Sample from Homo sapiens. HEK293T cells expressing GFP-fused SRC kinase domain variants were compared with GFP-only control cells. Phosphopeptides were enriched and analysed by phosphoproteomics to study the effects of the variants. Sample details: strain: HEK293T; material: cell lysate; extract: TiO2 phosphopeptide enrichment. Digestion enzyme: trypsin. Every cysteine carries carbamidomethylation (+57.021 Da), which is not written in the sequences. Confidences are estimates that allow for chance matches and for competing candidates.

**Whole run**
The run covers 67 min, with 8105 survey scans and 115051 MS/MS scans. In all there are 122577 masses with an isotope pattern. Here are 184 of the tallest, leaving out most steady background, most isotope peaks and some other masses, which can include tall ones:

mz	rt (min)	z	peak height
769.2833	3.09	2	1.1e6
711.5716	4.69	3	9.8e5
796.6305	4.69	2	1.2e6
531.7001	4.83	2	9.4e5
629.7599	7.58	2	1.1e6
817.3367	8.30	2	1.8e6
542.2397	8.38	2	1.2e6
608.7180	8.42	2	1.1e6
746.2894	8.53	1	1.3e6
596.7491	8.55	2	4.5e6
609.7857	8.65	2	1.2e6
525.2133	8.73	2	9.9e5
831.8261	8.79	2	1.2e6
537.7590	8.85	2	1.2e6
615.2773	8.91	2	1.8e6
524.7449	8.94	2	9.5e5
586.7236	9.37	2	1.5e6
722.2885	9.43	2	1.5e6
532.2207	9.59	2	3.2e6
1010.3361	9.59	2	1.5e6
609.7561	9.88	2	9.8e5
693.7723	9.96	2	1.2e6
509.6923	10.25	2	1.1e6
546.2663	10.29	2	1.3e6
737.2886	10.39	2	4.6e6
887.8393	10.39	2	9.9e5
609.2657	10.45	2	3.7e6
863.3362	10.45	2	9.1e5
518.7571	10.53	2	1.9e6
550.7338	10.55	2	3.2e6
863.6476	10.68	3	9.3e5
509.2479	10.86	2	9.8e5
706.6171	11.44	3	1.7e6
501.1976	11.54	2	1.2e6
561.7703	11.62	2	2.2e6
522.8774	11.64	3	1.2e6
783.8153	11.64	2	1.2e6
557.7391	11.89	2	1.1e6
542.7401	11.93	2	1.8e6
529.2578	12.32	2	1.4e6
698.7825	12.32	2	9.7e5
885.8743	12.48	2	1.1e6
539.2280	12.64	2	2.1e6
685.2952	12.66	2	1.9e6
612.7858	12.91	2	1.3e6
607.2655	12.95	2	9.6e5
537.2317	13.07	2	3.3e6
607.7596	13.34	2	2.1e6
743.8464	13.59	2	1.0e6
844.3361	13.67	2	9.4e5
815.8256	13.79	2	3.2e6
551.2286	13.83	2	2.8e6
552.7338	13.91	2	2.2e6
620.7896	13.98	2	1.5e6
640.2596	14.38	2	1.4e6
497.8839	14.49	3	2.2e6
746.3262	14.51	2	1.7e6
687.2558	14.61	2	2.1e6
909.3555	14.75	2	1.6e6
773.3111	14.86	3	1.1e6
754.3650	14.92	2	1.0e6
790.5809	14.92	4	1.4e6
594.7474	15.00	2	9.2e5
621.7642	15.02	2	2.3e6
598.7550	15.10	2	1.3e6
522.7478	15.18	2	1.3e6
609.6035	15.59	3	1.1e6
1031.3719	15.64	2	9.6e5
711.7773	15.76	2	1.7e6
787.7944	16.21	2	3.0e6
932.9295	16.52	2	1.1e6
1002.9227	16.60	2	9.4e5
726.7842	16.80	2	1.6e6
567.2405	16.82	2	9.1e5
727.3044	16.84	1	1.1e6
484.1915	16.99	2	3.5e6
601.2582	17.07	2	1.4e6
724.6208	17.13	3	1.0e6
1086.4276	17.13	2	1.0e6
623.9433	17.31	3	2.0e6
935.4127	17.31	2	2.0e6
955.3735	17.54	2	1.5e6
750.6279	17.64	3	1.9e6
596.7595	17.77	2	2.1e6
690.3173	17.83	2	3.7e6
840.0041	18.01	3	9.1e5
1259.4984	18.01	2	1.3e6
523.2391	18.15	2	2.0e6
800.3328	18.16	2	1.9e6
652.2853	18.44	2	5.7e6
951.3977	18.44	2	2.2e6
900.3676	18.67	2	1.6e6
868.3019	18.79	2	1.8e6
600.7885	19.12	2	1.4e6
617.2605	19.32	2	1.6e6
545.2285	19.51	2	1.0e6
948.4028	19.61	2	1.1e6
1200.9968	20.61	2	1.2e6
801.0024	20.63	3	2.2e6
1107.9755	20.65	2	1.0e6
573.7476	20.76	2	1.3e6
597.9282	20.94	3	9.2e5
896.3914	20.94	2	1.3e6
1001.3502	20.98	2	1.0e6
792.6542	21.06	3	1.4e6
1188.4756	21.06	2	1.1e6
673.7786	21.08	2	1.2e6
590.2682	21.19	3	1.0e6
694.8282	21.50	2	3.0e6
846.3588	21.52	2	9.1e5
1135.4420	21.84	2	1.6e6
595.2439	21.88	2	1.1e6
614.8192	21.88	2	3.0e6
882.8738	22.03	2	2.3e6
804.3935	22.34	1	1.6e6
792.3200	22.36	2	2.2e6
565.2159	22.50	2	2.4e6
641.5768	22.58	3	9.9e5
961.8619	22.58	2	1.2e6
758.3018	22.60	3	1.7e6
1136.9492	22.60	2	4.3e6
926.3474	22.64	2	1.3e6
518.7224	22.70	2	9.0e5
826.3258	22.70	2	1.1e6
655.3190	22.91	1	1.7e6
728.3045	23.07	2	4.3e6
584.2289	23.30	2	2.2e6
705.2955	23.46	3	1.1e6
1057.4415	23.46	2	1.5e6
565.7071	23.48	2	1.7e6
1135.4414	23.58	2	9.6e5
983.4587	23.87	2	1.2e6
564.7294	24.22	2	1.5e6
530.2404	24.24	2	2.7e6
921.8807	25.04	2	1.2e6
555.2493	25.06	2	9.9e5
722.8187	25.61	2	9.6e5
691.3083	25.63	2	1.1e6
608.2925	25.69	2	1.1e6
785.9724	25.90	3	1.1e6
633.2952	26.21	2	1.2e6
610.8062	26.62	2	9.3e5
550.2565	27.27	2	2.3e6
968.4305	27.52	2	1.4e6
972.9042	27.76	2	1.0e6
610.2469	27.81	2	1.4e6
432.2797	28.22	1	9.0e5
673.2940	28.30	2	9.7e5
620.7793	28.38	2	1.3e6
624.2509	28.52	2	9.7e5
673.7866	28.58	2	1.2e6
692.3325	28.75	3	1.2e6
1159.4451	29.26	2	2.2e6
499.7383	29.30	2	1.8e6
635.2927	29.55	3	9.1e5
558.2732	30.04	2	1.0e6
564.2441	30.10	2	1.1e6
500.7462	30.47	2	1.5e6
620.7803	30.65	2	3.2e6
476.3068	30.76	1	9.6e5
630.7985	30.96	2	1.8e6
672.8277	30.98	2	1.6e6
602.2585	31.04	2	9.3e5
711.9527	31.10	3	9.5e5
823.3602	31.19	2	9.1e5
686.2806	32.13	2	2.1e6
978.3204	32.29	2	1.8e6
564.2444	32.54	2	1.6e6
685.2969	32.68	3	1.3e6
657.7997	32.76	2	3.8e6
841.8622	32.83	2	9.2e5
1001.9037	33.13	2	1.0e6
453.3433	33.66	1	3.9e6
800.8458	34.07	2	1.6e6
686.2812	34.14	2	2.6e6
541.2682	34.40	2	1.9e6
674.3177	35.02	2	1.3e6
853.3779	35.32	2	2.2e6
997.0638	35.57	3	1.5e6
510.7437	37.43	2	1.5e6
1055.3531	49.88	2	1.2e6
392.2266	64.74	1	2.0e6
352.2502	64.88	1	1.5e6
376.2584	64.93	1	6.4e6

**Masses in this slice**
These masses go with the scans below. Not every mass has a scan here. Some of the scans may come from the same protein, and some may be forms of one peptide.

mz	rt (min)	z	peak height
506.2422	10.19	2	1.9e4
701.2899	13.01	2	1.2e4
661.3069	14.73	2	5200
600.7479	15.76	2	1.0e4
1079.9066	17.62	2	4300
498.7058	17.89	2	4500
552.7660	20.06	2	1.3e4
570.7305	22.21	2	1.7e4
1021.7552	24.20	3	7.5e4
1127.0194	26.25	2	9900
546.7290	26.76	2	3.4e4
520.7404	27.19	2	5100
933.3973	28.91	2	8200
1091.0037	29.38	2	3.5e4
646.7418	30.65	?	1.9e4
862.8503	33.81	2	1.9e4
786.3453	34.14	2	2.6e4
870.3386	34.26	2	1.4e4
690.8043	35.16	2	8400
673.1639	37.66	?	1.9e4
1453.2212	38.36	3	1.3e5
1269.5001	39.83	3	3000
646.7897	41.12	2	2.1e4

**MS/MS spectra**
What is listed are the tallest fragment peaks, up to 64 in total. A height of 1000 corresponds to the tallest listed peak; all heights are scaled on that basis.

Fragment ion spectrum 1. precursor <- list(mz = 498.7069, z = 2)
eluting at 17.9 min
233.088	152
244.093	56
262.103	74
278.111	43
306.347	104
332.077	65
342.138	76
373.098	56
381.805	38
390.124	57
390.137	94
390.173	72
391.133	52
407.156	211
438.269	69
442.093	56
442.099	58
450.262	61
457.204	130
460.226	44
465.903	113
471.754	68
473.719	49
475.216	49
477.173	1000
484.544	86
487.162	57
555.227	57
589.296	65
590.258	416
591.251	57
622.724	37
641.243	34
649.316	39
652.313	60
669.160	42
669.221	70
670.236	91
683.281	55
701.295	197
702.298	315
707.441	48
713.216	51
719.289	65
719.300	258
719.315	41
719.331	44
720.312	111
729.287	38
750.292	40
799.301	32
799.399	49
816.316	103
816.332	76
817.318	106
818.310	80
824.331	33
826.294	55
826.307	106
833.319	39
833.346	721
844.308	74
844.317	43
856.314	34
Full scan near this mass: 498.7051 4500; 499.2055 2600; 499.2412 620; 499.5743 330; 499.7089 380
Ion assignments: 244.093 int. NE | 278.111 b2+ | 407.156 b3+ | 477.173 y3+ | 590.258 y4+ | 701.295 y5-H2O+ | 719.300 y5+ | 816.316 y6-NH3+ | 817.318 y6-NH3+ 13C | 833.346 y6+
Best candidate: YNELSY[Phospho]K
Match confidence: high
Source protein: COP9 signalosome complex subunit 4 (COPS4, Q9BT78)

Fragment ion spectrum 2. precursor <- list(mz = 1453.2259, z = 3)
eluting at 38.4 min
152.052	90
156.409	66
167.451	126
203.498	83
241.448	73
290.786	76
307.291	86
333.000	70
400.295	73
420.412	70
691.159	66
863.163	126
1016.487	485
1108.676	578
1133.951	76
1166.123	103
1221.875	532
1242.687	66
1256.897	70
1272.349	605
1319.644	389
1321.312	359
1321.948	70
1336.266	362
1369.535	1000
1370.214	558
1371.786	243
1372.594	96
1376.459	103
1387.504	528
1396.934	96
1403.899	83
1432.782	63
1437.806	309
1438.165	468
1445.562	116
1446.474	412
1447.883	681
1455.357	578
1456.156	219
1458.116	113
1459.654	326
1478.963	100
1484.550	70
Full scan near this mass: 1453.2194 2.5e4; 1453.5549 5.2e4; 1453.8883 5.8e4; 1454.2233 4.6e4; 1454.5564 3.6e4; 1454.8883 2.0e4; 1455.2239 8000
Ion assignments: no assignments
Best candidate: no reliable match

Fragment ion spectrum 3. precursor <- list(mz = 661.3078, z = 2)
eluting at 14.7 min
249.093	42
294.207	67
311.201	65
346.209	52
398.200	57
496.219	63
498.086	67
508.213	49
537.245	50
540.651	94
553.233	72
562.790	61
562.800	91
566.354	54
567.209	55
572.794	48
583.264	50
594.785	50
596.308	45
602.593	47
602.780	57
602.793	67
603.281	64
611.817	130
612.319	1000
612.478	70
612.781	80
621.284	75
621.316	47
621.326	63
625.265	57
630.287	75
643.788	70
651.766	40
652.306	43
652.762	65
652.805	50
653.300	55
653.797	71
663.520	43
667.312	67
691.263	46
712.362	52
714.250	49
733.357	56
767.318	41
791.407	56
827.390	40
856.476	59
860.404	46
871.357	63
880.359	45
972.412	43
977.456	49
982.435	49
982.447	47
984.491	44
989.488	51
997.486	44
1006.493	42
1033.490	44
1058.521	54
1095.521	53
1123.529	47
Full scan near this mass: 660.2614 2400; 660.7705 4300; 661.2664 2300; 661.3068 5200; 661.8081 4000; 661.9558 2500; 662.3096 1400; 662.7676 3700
Ion assignments: 346.209 y3+ | 496.219 b4+ | 596.308 y5+ | 612.319 prec-H3PO4++ | 625.265 b5+ | 652.306 prec-H2O++ | 652.805 prec-H2O++ 13C | 791.407 b7-H3PO4+ | 871.357 b7-H2O+ | 982.447 y9-H3PO4+ | 1006.493 b9-H3PO4+ | 1095.521 y10-H3PO4+
Best candidate: KLS[Phospho]SETYSQAK
Match confidence: low
Close rivals: KLSS[Phospho]ETYSQAK (low)
The peaks do not settle the modification site.
Source protein: RNA cytosine C(5)-methyltransferase NSUN2 (NSUN2, Q08J23)

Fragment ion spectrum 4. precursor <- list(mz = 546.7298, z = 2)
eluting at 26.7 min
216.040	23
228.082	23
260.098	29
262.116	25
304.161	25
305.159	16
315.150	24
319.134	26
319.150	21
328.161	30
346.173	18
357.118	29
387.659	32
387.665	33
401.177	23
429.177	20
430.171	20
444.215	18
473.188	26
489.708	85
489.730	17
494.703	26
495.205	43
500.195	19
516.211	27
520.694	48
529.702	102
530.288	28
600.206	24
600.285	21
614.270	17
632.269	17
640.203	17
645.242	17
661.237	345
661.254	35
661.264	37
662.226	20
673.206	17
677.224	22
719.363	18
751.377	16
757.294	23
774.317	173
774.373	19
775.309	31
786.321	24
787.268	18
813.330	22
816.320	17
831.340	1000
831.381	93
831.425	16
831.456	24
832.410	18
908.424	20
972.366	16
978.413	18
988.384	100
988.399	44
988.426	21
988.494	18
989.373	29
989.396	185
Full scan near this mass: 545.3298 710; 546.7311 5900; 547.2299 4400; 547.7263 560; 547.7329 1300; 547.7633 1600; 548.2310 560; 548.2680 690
Ion assignments: 262.116 b2+ | 304.161 y2+ | 319.134 b3+ | 357.118 int. LY[Phospho] | 387.665 y5++ | 401.177 y3-NH3+ | 489.708 y7++ | 600.206 int. LY[Phospho]NE | 661.237 y4+ | 757.294 y5-NH3+ | 774.317 y5+ | 813.330 y6-H2O+ | 831.340 y6+ | 978.413 y7+
Best candidate: NFGLY[Phospho]NER
Match confidence: high
Source protein: Aspartate aminotransferase, cytoplasmic (GOT1, P17174)

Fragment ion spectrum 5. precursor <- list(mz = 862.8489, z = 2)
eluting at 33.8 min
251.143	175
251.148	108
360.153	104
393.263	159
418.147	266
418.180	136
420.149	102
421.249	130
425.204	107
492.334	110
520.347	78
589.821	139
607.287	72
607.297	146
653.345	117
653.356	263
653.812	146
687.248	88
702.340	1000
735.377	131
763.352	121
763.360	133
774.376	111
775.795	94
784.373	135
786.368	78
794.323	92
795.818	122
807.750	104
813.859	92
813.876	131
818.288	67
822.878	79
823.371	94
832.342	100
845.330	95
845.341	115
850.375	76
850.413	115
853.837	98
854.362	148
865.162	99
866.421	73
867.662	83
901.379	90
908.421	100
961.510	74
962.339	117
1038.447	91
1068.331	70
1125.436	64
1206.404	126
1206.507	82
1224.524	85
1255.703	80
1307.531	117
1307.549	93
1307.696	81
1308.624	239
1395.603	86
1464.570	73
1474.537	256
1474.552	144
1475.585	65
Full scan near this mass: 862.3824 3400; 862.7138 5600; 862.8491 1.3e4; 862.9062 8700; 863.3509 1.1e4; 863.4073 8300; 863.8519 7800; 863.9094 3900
Ion assignments: 251.148 b2+ | 393.263 a4+ | 418.147 y2+ | 421.249 b4+ | 687.248 y5+ | 763.352 b6+ | 775.795 b13++ | 794.323 y13++ | 813.859 prec-H3PO4++ | 818.288 y6+ | 850.375 b7+ | 853.837 prec-H2O++ | 962.339 y8+ | 1038.447 b9+ | 1307.549 b12+ | 1474.552 y12+
Best candidate: HIGLVY[Phospho]SGMGPDY[Phospho]R
Match confidence: high
Source protein: Proteasome subunit alpha type-2 (PSMA2, P25787)

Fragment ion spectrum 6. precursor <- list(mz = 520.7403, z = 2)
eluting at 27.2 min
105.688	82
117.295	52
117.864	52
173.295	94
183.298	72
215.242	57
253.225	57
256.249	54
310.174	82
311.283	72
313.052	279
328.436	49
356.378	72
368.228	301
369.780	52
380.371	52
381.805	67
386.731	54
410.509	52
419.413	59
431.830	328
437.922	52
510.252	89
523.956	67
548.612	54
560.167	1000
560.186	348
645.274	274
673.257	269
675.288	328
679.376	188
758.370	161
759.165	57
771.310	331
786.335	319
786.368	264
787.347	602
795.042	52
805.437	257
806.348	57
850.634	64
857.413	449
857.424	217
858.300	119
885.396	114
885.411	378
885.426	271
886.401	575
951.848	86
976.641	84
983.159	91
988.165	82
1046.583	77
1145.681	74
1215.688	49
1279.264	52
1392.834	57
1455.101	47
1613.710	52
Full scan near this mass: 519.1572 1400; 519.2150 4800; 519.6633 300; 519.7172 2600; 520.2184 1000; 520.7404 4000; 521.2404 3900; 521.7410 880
Ion assignments: 368.228 y3+ | 560.167 b3+ | 673.257 b4+ | 786.335 b5+ | 857.413 a6+ | 885.411 b6+
Best candidate: RCY[Phospho]LLVH
Match confidence: fairly high
Source protein: RNA cytosine C(5)-methyltransferase NSUN2 (NSUN2, Q08J23)

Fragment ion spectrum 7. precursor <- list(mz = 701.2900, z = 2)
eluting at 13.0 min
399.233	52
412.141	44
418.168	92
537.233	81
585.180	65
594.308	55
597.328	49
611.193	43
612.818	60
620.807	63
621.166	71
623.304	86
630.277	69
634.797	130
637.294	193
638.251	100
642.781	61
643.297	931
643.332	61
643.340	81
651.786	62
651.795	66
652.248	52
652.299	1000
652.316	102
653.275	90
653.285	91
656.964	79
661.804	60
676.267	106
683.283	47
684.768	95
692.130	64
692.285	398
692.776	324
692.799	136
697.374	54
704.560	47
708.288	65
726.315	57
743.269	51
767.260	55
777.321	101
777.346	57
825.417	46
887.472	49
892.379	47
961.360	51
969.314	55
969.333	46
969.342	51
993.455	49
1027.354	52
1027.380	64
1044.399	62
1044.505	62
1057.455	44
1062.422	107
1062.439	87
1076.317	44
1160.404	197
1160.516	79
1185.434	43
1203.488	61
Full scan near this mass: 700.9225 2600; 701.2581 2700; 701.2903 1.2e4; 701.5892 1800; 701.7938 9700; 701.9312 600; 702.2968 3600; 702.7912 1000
Ion assignments: 652.299 prec-H3PO4++ | 676.267 y5+ | 692.285 prec-H2O++ | 692.776 prec-NH3++ | 708.288 b6-H2O+ | 726.315 b6+ | 777.321 y6+ | 969.333 b7+ | 1062.422 y9-H3PO4+ | 1160.404 y9+
Best candidate: KLSS[Phospho]ETY[Phospho]SQAK
Match confidence: low
Close rivals: KLS[Phospho]SETY[Phospho]SQAK (very low)
The peaks do not settle the modification site.
Source protein: RNA cytosine C(5)-methyltransferase NSUN2 (NSUN2, Q08J23)

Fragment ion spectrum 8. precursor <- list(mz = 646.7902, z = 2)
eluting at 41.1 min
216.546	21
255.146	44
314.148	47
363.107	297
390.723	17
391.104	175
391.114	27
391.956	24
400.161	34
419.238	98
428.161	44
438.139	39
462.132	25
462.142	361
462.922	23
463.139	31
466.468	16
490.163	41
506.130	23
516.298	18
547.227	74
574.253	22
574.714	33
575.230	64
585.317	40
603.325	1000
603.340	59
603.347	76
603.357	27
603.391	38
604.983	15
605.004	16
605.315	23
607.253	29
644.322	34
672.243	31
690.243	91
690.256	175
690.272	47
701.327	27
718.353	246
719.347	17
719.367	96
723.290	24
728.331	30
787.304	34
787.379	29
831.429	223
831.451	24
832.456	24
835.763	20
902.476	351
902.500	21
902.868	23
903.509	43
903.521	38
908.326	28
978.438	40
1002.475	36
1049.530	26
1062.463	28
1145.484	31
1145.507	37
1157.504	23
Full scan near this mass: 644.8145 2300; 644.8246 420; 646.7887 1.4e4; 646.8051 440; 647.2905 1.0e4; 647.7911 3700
Ion assignments: 255.146 y2-NH3+ | 363.107 a2+ | 391.104 b2+ | 419.238 y3+ | 428.161 int. Y[Phospho]AL | 462.142 b3+ | 575.230 b4+ | 585.317 y5-H2O+ | 603.325 y5+ | 672.243 b5-H2O+ | 690.256 b5+ | 701.327 y6-NH3+ | 718.353 y6+ | 787.304 b6+ | 831.429 y7+ | 902.476 y8+ | 1145.507 y9+
Best candidate: FY[Phospho]ALDPSFPR
Match confidence: high
Source protein: RNA cytosine C(5)-methyltransferase NSUN2 (NSUN2, Q08J23)

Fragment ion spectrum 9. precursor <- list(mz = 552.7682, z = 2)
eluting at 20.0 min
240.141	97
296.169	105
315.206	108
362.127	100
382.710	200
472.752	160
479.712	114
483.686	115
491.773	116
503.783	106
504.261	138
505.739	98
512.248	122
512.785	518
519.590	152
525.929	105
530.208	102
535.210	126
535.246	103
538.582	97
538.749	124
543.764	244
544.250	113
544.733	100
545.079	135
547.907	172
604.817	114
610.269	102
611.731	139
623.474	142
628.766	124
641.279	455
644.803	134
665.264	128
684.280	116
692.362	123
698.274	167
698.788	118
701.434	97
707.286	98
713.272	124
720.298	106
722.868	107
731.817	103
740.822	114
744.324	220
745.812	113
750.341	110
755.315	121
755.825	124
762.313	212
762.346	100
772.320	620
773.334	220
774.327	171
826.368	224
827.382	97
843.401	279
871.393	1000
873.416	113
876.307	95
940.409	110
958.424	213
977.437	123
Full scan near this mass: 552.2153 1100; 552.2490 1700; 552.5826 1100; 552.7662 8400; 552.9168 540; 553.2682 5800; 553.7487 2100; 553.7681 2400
Ion assignments: 315.206 y3-H2O+ | 479.712 b7++ | 503.783 prec-H3PO4++ | 543.764 prec-H2O++ | 544.250 prec-NH3++ | 641.279 b4+ | 707.286 y5+ | 744.324 a5+ | 772.320 b5+ | 871.393 b6+ | 940.409 b7-H2O+ | 958.424 b7+
Best candidate: RQLY[Phospho]MVSK
Match confidence: high
Source protein: RNA cytosine C(5)-methyltransferase NSUN2 (NSUN2, Q08J23)

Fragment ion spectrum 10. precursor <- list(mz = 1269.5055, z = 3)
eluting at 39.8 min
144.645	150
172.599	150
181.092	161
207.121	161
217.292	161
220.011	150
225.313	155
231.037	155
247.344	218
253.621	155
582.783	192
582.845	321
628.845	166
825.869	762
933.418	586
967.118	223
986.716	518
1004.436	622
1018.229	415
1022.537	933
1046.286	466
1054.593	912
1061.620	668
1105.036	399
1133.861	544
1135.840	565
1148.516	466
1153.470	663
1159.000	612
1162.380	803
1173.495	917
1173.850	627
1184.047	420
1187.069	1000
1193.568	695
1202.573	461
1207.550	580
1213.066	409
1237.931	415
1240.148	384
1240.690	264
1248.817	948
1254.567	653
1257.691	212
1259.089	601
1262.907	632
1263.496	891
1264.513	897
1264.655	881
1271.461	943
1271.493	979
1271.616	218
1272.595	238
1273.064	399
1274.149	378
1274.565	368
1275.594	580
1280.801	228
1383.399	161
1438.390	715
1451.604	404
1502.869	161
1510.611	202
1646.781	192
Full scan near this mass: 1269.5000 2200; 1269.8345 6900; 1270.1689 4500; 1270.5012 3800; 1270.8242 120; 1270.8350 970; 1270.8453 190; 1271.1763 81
Ion assignments: no assignments
Best candidate: no peptide assigned

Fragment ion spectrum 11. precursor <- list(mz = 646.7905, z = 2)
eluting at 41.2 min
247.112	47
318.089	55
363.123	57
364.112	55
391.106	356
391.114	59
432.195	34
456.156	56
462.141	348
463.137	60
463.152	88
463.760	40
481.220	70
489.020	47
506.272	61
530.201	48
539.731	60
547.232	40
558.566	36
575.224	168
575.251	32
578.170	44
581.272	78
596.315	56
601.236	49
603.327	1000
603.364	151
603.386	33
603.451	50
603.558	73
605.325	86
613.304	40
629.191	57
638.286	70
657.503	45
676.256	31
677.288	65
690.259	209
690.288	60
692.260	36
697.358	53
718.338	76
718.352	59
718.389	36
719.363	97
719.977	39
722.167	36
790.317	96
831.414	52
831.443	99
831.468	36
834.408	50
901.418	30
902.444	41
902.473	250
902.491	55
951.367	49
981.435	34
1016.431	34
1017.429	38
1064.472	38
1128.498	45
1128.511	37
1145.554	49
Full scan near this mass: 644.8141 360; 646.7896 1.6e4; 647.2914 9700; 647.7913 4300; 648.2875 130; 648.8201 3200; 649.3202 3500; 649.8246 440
Same precursor as scan 8 and at about the same time. Recurring here: scan 8's b2+, b3+, b4+, b5+, y5+, y6+, y7+ and y8+.
Ion assignments: 391.106 b2+ | 462.141 b3+ | 506.272 y4+ | 547.232 a4+ | 575.224 b4+ | 603.327 y5+ | 638.286 prec-NH3++ | 690.259 b5+ | 718.352 y6+ | 831.443 y7+ | 902.473 y8+
Best candidate: FY[Phospho]ALDPSFPR
Match confidence: high
Source protein: RNA cytosine C(5)-methyltransferase NSUN2 (NSUN2, Q08J23)

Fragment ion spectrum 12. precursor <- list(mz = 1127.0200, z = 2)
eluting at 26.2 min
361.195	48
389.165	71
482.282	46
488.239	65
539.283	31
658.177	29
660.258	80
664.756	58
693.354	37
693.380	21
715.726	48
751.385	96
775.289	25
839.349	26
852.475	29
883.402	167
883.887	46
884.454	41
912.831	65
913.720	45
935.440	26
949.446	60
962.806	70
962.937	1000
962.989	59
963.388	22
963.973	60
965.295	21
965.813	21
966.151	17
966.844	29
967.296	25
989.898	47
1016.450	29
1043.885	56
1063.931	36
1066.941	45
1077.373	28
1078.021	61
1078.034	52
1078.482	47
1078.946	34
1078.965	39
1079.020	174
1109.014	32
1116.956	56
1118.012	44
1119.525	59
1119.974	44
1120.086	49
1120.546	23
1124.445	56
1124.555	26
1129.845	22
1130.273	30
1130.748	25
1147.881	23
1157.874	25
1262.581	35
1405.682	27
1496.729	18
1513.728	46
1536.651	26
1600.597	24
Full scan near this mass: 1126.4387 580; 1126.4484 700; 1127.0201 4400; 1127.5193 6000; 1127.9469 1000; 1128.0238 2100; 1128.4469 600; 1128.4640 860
Ion assignments: 389.165 b4+ | 482.282 y4+ | 488.239 b5+ | 751.385 y7+ | 883.402 y17++ | 1078.034 prec-H3PO4++ | 1118.012 prec-H2O++
Best candidate: ATSEVPGSQAS[Phospho]PNPVPGDGLHR
Match confidence: low
Source protein: Target of EGR1 protein 1 (TOE1, Q96GM8), if the peptide is right

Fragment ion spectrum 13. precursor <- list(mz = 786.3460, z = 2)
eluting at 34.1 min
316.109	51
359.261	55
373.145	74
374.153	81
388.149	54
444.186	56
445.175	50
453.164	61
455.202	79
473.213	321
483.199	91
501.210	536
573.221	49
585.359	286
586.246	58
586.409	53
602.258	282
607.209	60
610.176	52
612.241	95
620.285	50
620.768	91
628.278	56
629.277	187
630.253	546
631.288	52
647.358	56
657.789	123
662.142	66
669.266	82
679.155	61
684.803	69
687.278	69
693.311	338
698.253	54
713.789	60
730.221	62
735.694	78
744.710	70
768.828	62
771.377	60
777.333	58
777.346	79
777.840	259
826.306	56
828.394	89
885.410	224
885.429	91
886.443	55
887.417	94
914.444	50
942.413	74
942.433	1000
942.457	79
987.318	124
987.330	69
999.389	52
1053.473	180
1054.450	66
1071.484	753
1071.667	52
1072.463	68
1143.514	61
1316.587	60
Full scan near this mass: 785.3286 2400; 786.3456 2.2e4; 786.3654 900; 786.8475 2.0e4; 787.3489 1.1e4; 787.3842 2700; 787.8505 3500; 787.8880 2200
Ion assignments: 359.261 y3+ | 444.186 int. EAGW | 473.213 a5+ | 483.199 b5-H2O+ | 501.210 b5+ | 585.359 y5+ | 602.258 a6+ | 612.241 b6-H2O+ | 620.285 y10-H2O++ | 620.768 y10-NH3++ | 629.277 y10++ | 630.253 b6+ | 657.789 y11++ | 669.266 b7-H2O+ | 684.803 y12-NH3++ | 687.278 b7+ | 693.311 y12++ | 777.333 prec-H2O++ | 777.840 prec-NH3++ | 828.394 y6+ | 885.410 y7+ | 942.433 y8+ | 987.330 b9+ | 1053.473 y9-H2O+ | 1054.450 y9-NH3+ | 1071.484 y9+
Best candidate: GEAGWEGGY[Phospho]PEIVK
Match confidence: high
Source protein: RNA cytosine C(5)-methyltransferase NSUN2 (NSUN2, Q08J23)

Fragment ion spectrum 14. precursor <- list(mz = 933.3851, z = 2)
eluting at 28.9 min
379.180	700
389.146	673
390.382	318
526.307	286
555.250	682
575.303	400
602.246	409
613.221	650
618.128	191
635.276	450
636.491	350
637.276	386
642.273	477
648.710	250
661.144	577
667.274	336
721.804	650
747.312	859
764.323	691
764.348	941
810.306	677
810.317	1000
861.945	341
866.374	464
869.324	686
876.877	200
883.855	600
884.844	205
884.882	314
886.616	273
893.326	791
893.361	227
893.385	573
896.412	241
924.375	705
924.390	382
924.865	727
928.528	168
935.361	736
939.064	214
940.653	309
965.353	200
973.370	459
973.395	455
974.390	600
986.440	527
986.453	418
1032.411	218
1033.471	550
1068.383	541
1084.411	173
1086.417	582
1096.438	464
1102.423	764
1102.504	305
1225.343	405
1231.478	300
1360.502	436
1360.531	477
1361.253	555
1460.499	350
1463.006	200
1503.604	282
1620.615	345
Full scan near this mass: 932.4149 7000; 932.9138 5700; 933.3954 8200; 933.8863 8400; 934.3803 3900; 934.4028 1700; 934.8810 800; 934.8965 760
Ion assignments: 379.180 a3+ | 389.146 int. CVE | 555.250 y4+ | 635.276 b5+ | 642.273 y5+ | 764.323 b6+ | 810.306 y13++ | 883.855 y14++ | 893.361 b7+ | 924.375 prec-H2O++ | 924.865 prec-NH3++ | 973.395 y8+ | 1084.411 y9-H2O+ | 1102.423 y9+ | 1231.478 y10+ | 1360.502 y11+ | 1460.499 b12-H2O+
Best candidate: VFCVEEEDSESS[Phospho]LQK
Match confidence: low
Close rivals: VFCVEEEDSES[Phospho]SLQK (very low); VFCVEEEDS[Phospho]ESSLQK (very low)
The peaks do not settle the modification site.
Source protein: Ribosomal RNA processing protein 1 homolog B (RRP1B, Q14684)

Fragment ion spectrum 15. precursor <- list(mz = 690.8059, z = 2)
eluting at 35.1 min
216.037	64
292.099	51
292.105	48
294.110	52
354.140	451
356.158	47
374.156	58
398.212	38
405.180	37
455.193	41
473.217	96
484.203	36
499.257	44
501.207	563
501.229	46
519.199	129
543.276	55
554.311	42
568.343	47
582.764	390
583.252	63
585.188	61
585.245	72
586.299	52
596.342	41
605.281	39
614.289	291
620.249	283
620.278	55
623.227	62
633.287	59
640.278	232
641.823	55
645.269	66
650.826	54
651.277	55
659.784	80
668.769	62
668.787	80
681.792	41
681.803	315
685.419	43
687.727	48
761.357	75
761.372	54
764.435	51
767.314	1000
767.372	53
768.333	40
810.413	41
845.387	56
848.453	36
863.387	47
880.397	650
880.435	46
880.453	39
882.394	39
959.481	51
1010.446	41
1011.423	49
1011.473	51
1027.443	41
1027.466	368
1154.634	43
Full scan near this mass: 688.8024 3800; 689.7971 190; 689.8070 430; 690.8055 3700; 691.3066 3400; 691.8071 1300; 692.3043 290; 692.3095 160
Ion assignments: 354.140 b3+ | 473.217 a4+ | 501.207 b4+ | 519.199 y3+ | 582.764 y8++ | 586.299 a5+ | 614.289 b5+ | 620.249 y4+ | 640.278 y9++ | 641.823 prec-H3PO4++ | 681.803 prec-H2O++ | 761.357 b6+ | 767.314 y5+ | 880.397 y6+ | 1010.446 y7-NH3+ | 1027.466 y7+
Best candidate: TDHFIFTY[Phospho]TR
Match confidence: high
Source protein: Leucine-rich repeat-containing protein 42 (LRRC42, Q9Y546)

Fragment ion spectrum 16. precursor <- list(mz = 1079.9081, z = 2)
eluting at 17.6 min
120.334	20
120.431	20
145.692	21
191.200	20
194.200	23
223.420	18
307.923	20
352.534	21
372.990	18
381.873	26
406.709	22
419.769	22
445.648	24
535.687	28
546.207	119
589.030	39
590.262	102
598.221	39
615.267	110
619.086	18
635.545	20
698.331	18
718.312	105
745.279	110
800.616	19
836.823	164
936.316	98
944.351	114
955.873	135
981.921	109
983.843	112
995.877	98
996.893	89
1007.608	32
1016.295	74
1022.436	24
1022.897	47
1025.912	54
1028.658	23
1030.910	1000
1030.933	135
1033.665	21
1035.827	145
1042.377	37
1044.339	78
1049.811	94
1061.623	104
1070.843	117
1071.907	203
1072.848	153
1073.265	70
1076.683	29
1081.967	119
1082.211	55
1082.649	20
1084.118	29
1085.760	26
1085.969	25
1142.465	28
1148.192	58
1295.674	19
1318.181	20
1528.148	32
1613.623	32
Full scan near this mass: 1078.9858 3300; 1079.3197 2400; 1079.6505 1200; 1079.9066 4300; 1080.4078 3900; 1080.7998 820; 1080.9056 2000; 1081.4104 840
Ion assignments: 546.207 b6+ | 718.312 y6+ | 936.316 b10-H2O+ | 1030.910 prec-H3PO4++ | 1042.377 y20-H2O++ | 1613.623 y15+
Best candidate: GSEGSQS[Phospho]PGSSVDDAEDDPSR
Match confidence: very low
Close rivals: GSEGSQSPGS[Phospho]SVDDAEDDPSR (very low); GSEGSQSPGSS[Phospho]VDDAEDDPSR (very low); GSEGSQSPGSSVDDAEDDPS[Phospho]R (very low)
The peaks do not settle the modification site.
Source protein: Zinc finger protein ZFPM1 (ZFPM1, Q8IX07), if the peptide is right

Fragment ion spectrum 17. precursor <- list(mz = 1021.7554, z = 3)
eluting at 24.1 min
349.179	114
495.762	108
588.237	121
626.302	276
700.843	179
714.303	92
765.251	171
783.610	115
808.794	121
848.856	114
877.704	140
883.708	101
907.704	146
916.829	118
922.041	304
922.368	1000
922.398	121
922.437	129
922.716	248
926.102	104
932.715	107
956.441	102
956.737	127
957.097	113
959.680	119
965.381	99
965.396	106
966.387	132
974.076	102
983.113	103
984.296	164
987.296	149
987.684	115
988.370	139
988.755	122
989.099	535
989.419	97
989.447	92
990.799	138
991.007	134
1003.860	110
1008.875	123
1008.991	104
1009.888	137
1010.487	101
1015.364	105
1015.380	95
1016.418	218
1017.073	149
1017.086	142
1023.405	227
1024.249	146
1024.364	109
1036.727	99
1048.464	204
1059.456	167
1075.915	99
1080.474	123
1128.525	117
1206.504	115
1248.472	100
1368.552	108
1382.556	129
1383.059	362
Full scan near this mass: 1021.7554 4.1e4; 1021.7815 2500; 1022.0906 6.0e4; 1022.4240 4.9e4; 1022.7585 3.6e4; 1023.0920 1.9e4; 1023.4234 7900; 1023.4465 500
Ion assignments: 495.762 y9++ | 626.302 y5+ | 700.843 y13++ | 848.856 y15++ | 922.041 y26+++ | 988.370 b20-H3PO4++ | 989.099 prec-H3PO4+++ | 1075.915 y19++ | 1382.556 y26++ | 1383.059 y26++ 13C
Best candidate: VAEPGAEATSS[Phospho]TGEES[Phospho]GSEHPPAVPMHNK
Match confidence: very low
Close rivals: VAEPGAEATSS[Phospho]TGEESGS[Phospho]EHPPAVPMHNK (very low); VAEPGAEATSST[Phospho]GEES[Phospho]GSEHPPAVPMHNK (very low); VAEPGAEATSSTGEES[Phospho]GS[Phospho]EHPPAVPMHNK (very low)
The peaks do not settle the modification site.
Source protein: Ribosomal RNA processing protein 1 homolog B (RRP1B, Q14684), if the peptide is right

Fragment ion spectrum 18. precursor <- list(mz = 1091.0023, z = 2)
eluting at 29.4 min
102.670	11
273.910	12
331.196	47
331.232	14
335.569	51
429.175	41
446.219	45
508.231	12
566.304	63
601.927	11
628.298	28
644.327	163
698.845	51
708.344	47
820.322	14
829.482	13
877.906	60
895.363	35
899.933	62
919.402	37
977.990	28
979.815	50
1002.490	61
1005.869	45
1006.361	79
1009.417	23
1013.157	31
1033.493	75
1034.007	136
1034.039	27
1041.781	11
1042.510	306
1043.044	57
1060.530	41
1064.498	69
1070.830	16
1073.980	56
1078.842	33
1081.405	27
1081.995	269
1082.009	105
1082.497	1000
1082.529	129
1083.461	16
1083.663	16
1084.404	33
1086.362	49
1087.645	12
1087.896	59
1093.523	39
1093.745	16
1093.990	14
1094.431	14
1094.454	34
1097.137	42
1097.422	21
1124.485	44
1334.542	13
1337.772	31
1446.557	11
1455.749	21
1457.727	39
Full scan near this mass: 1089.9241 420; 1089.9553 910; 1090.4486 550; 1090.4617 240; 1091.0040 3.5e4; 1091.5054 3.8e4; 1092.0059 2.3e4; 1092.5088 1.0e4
Ion assignments: 331.196 y3+ | 446.219 y4+ | 628.298 b6-H3PO4+ | 644.327 y6+ | 1009.417 b19-NH3++ | 1042.510 y10-NH3+ | 1081.995 prec-H2O++ | 1082.497 prec-NH3++ | 1334.542 b12-H2O+ | 1455.749 y14+
Best candidate: ESTQLS[Phospho]PADLTEGKPTDPSK
Match confidence: low
Close rivals: ES[Phospho]TQLSPADLTEGKPTDPSK (very low)
The peaks do not settle the modification site.
Source protein: RNA cytosine C(5)-methyltransferase NSUN2 (NSUN2, Q08J23), if the peptide is right

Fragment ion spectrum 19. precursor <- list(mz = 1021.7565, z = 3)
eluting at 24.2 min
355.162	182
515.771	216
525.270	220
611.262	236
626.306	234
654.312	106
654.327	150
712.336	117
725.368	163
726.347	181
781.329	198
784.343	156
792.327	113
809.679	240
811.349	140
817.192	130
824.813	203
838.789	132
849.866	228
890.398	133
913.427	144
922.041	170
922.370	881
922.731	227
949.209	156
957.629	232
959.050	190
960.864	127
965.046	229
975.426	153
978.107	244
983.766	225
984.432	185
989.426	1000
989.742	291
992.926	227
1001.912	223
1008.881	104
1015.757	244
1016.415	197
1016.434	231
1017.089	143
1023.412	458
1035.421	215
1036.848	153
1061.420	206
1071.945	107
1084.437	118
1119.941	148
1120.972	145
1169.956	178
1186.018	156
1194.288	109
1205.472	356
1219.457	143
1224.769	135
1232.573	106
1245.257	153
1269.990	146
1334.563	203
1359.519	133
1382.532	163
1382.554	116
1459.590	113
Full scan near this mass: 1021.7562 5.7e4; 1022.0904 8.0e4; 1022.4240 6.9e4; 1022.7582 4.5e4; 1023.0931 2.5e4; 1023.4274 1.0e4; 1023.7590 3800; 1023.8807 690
Ion assignments: 525.270 b6+ | 626.306 y5+ | 654.312 b7+ | 725.368 y6+ | 784.343 y14++ | 913.427 b10+ | 922.041 y26+++ | 965.046 y27+++ | 1015.757 prec-H2O+++ | 1120.972 b23-H3PO4++ | 1169.956 b23++ | 1205.472 y22++ | 1219.457 b24++ | 1269.990 y23++ | 1382.554 y26++
Best candidate: VAEPGAEATSS[Phospho]TGEESGS[Phospho]EHPPAVPMHNK
Match confidence: very low
Close rivals: VAEPGAEATSS[Phospho]TGEES[Phospho]GSEHPPAVPMHNK (very low); VAEPGAEATS[Phospho]STGEESGS[Phospho]EHPPAVPMHNK (very low); VAEPGAEATSST[Phospho]GEESGS[Phospho]EHPPAVPMHNK (very low)
The peaks do not settle the modification site.
Source protein: Ribosomal RNA processing protein 1 homolog B (RRP1B, Q14684), if the peptide is right

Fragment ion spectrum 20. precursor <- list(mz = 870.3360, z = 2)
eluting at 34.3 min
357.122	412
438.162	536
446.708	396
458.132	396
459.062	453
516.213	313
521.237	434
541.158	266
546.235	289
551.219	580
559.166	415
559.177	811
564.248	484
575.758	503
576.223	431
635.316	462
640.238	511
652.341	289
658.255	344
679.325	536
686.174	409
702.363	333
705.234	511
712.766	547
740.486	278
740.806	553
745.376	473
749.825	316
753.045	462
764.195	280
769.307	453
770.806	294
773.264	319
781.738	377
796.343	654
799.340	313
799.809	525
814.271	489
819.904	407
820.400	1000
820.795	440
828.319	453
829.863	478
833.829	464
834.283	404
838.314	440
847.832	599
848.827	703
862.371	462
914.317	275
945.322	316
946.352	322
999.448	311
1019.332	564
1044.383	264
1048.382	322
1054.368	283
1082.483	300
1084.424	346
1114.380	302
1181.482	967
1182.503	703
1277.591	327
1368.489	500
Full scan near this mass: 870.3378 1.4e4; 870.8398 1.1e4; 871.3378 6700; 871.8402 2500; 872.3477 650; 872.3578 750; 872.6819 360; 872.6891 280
Ion assignments: 559.177 b4+ | 635.316 y5+ | 640.238 b5-H2O+ | 658.255 b5+ | 712.766 y11++ | 769.307 y12++ | 773.264 b6+ | 945.322 b8+ | 1181.482 y10+
Best candidate: DSLY[Phospho]VDGDCTMDIR
Match confidence: high
Source protein: Profilin-2 (PFN2, P35080)

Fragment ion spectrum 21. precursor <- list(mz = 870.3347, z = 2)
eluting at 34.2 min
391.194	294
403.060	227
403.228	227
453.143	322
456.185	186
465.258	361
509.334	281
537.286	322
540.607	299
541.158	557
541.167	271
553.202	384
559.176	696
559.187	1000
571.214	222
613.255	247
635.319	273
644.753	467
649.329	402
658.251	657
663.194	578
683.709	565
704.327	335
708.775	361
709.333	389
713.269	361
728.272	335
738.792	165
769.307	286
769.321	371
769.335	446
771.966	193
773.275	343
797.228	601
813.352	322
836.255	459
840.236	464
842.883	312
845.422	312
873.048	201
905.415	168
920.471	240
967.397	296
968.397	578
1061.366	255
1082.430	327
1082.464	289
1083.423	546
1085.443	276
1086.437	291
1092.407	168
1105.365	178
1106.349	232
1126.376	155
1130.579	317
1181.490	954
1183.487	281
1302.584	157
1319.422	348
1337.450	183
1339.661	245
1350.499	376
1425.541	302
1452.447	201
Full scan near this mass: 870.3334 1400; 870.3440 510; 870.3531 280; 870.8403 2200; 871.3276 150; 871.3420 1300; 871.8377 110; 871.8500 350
Same precursor as scan 20 and at about the same time. Recurring here: that scan's b4+, b5+, b6+, y5+, y10+ and y12++.
Ion assignments: 403.228 y3+ | 541.167 b4-H2O+ | 559.176 b4+ | 571.214 int. LY[Phospho]VD | 635.319 y5+ | 658.251 b5+ | 769.307 y12++ | 773.275 b6+ | 967.397 y8+ | 1082.430 y9+ | 1105.365 b9+ | 1181.490 y10+ | 1319.422 b11-H2O+ | 1337.450 b11+ | 1452.447 b12+
Best candidate: DSLY[Phospho]VDGDCTMDIR
Match confidence: high
Source protein: Profilin-2 (PFN2, P35080)

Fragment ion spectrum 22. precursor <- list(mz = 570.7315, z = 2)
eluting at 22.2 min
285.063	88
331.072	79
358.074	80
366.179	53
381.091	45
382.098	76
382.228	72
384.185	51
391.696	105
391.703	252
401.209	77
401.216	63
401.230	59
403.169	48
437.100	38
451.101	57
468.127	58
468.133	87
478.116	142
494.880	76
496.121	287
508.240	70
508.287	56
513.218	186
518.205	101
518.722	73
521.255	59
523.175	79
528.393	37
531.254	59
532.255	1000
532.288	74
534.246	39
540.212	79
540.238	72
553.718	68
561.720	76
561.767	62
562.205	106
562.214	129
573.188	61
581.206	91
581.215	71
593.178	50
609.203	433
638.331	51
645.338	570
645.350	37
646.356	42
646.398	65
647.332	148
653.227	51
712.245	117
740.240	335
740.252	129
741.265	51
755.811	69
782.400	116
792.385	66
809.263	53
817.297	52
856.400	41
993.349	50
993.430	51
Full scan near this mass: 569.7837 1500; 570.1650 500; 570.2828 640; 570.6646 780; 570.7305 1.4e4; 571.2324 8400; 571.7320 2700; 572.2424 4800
Ion assignments: 331.072 a2+ | 384.185 y3-NH3+ | 391.703 y6++ | 401.216 y3+ | 468.127 a3+ | 478.116 b3-H2O+ | 496.121 b3+ | 513.218 y7++ | 532.255 y4+ | 561.720 prec-H2O++ | 562.214 prec-NH3++ | 581.215 a4+ | 609.203 b4+ | 645.338 y5+ | 740.252 b5+ | 782.400 y6+
Best candidate: DY[Phospho]HLMPER
Match confidence: high
Source protein: Kelch-like protein 18 (KLHL18, O94889)

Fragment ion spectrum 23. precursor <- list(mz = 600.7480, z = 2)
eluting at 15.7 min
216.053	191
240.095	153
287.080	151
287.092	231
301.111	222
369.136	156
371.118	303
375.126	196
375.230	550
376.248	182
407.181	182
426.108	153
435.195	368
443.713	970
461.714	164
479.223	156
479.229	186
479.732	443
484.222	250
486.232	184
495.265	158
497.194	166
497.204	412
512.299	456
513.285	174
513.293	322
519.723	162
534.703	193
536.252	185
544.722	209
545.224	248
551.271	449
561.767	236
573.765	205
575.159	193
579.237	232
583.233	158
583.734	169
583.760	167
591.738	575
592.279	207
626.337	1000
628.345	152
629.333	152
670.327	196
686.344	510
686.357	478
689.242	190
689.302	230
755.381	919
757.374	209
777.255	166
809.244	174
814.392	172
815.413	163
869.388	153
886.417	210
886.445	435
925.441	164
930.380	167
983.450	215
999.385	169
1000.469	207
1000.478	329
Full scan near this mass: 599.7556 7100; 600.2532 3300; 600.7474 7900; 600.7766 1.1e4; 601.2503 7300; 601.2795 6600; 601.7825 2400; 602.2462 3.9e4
Ion assignments: 287.080 a2+ | 375.230 y3+ | 435.195 y7-NH3++ | 443.713 y7++ | 479.229 y8++ | 495.265 y4-NH3+ | 512.299 y4+ | 575.159 b4+ | 591.738 prec-H2O++ | 626.337 y5+ | 755.381 y6+ | 809.244 b6-NH3+ | 869.388 y7-NH3+ | 886.417 y7+
Best candidate: Y[Phospho]AMENHSLR
Match confidence: high
Source protein: Kinesin-like protein KIF15 (KIF15, Q9NS87)

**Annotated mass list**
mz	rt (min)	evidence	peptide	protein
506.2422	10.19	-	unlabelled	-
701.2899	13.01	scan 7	KLSS[Phospho]ETY[Phospho]SQAK (site uncertain)	NSUN2
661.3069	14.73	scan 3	KLS[Phospho]SETYSQAK (site uncertain)	NSUN2
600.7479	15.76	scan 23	Y[Phospho]AMENHSLR	KIF15
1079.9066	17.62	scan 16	GSEGSQS[Phospho]PGSSVDDAEDDPSR (only a guess)	ZFPM1, if the peptide is right
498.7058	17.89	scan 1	YNELSY[Phospho]K	COPS4
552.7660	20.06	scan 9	RQLY[Phospho]MVSK	NSUN2
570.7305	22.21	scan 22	DY[Phospho]HLMPER	KLHL18
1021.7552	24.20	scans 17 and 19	VAEPGAEATSS[Phospho]TGEES[Phospho]GSEHPPAVPMHNK (only a guess)	RRP1B, if the peptide is right
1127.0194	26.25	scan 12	ATSEVPGSQAS[Phospho]PNPVPGDGLHR (uncertain)	TOE1, if the peptide is right
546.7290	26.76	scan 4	NFGLY[Phospho]NER	GOT1
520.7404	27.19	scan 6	RCY[Phospho]LLVH	NSUN2
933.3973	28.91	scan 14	VFCVEEEDSESS[Phospho]LQK (site uncertain)	RRP1B
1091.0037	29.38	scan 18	ESTQLS[Phospho]PADLTEGKPTDPSK (only a guess)	NSUN2, if the peptide is right
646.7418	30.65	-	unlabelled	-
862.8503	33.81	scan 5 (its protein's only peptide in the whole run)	HIGLVY[Phospho]SGMGPDY[Phospho]R	PSMA2 (rests on one peptide)
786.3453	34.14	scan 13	GEAGWEGGY[Phospho]PEIVK	NSUN2
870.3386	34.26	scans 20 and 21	DSLY[Phospho]VDGDCTMDIR	PFN2
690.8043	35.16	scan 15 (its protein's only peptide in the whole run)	TDHFIFTY[Phospho]TR	LRRC42 (rests on one peptide)
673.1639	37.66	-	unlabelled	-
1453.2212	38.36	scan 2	unlabelled	-
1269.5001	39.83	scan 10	unlabelled	-
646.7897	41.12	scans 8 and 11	FY[Phospho]ALDPSFPR	NSUN2

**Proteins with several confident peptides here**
- Scans 3, 6, 7, 8, 9, 11 and 13: 5 peptides of RNA cytosine C(5)-methyltransferase NSUN2 (NSUN2, Q08J23). These scans cover residues 30-43, 220-226, 536-545, 558-565 and 640-650 of its 767 residues. Scan 18 may belong here too.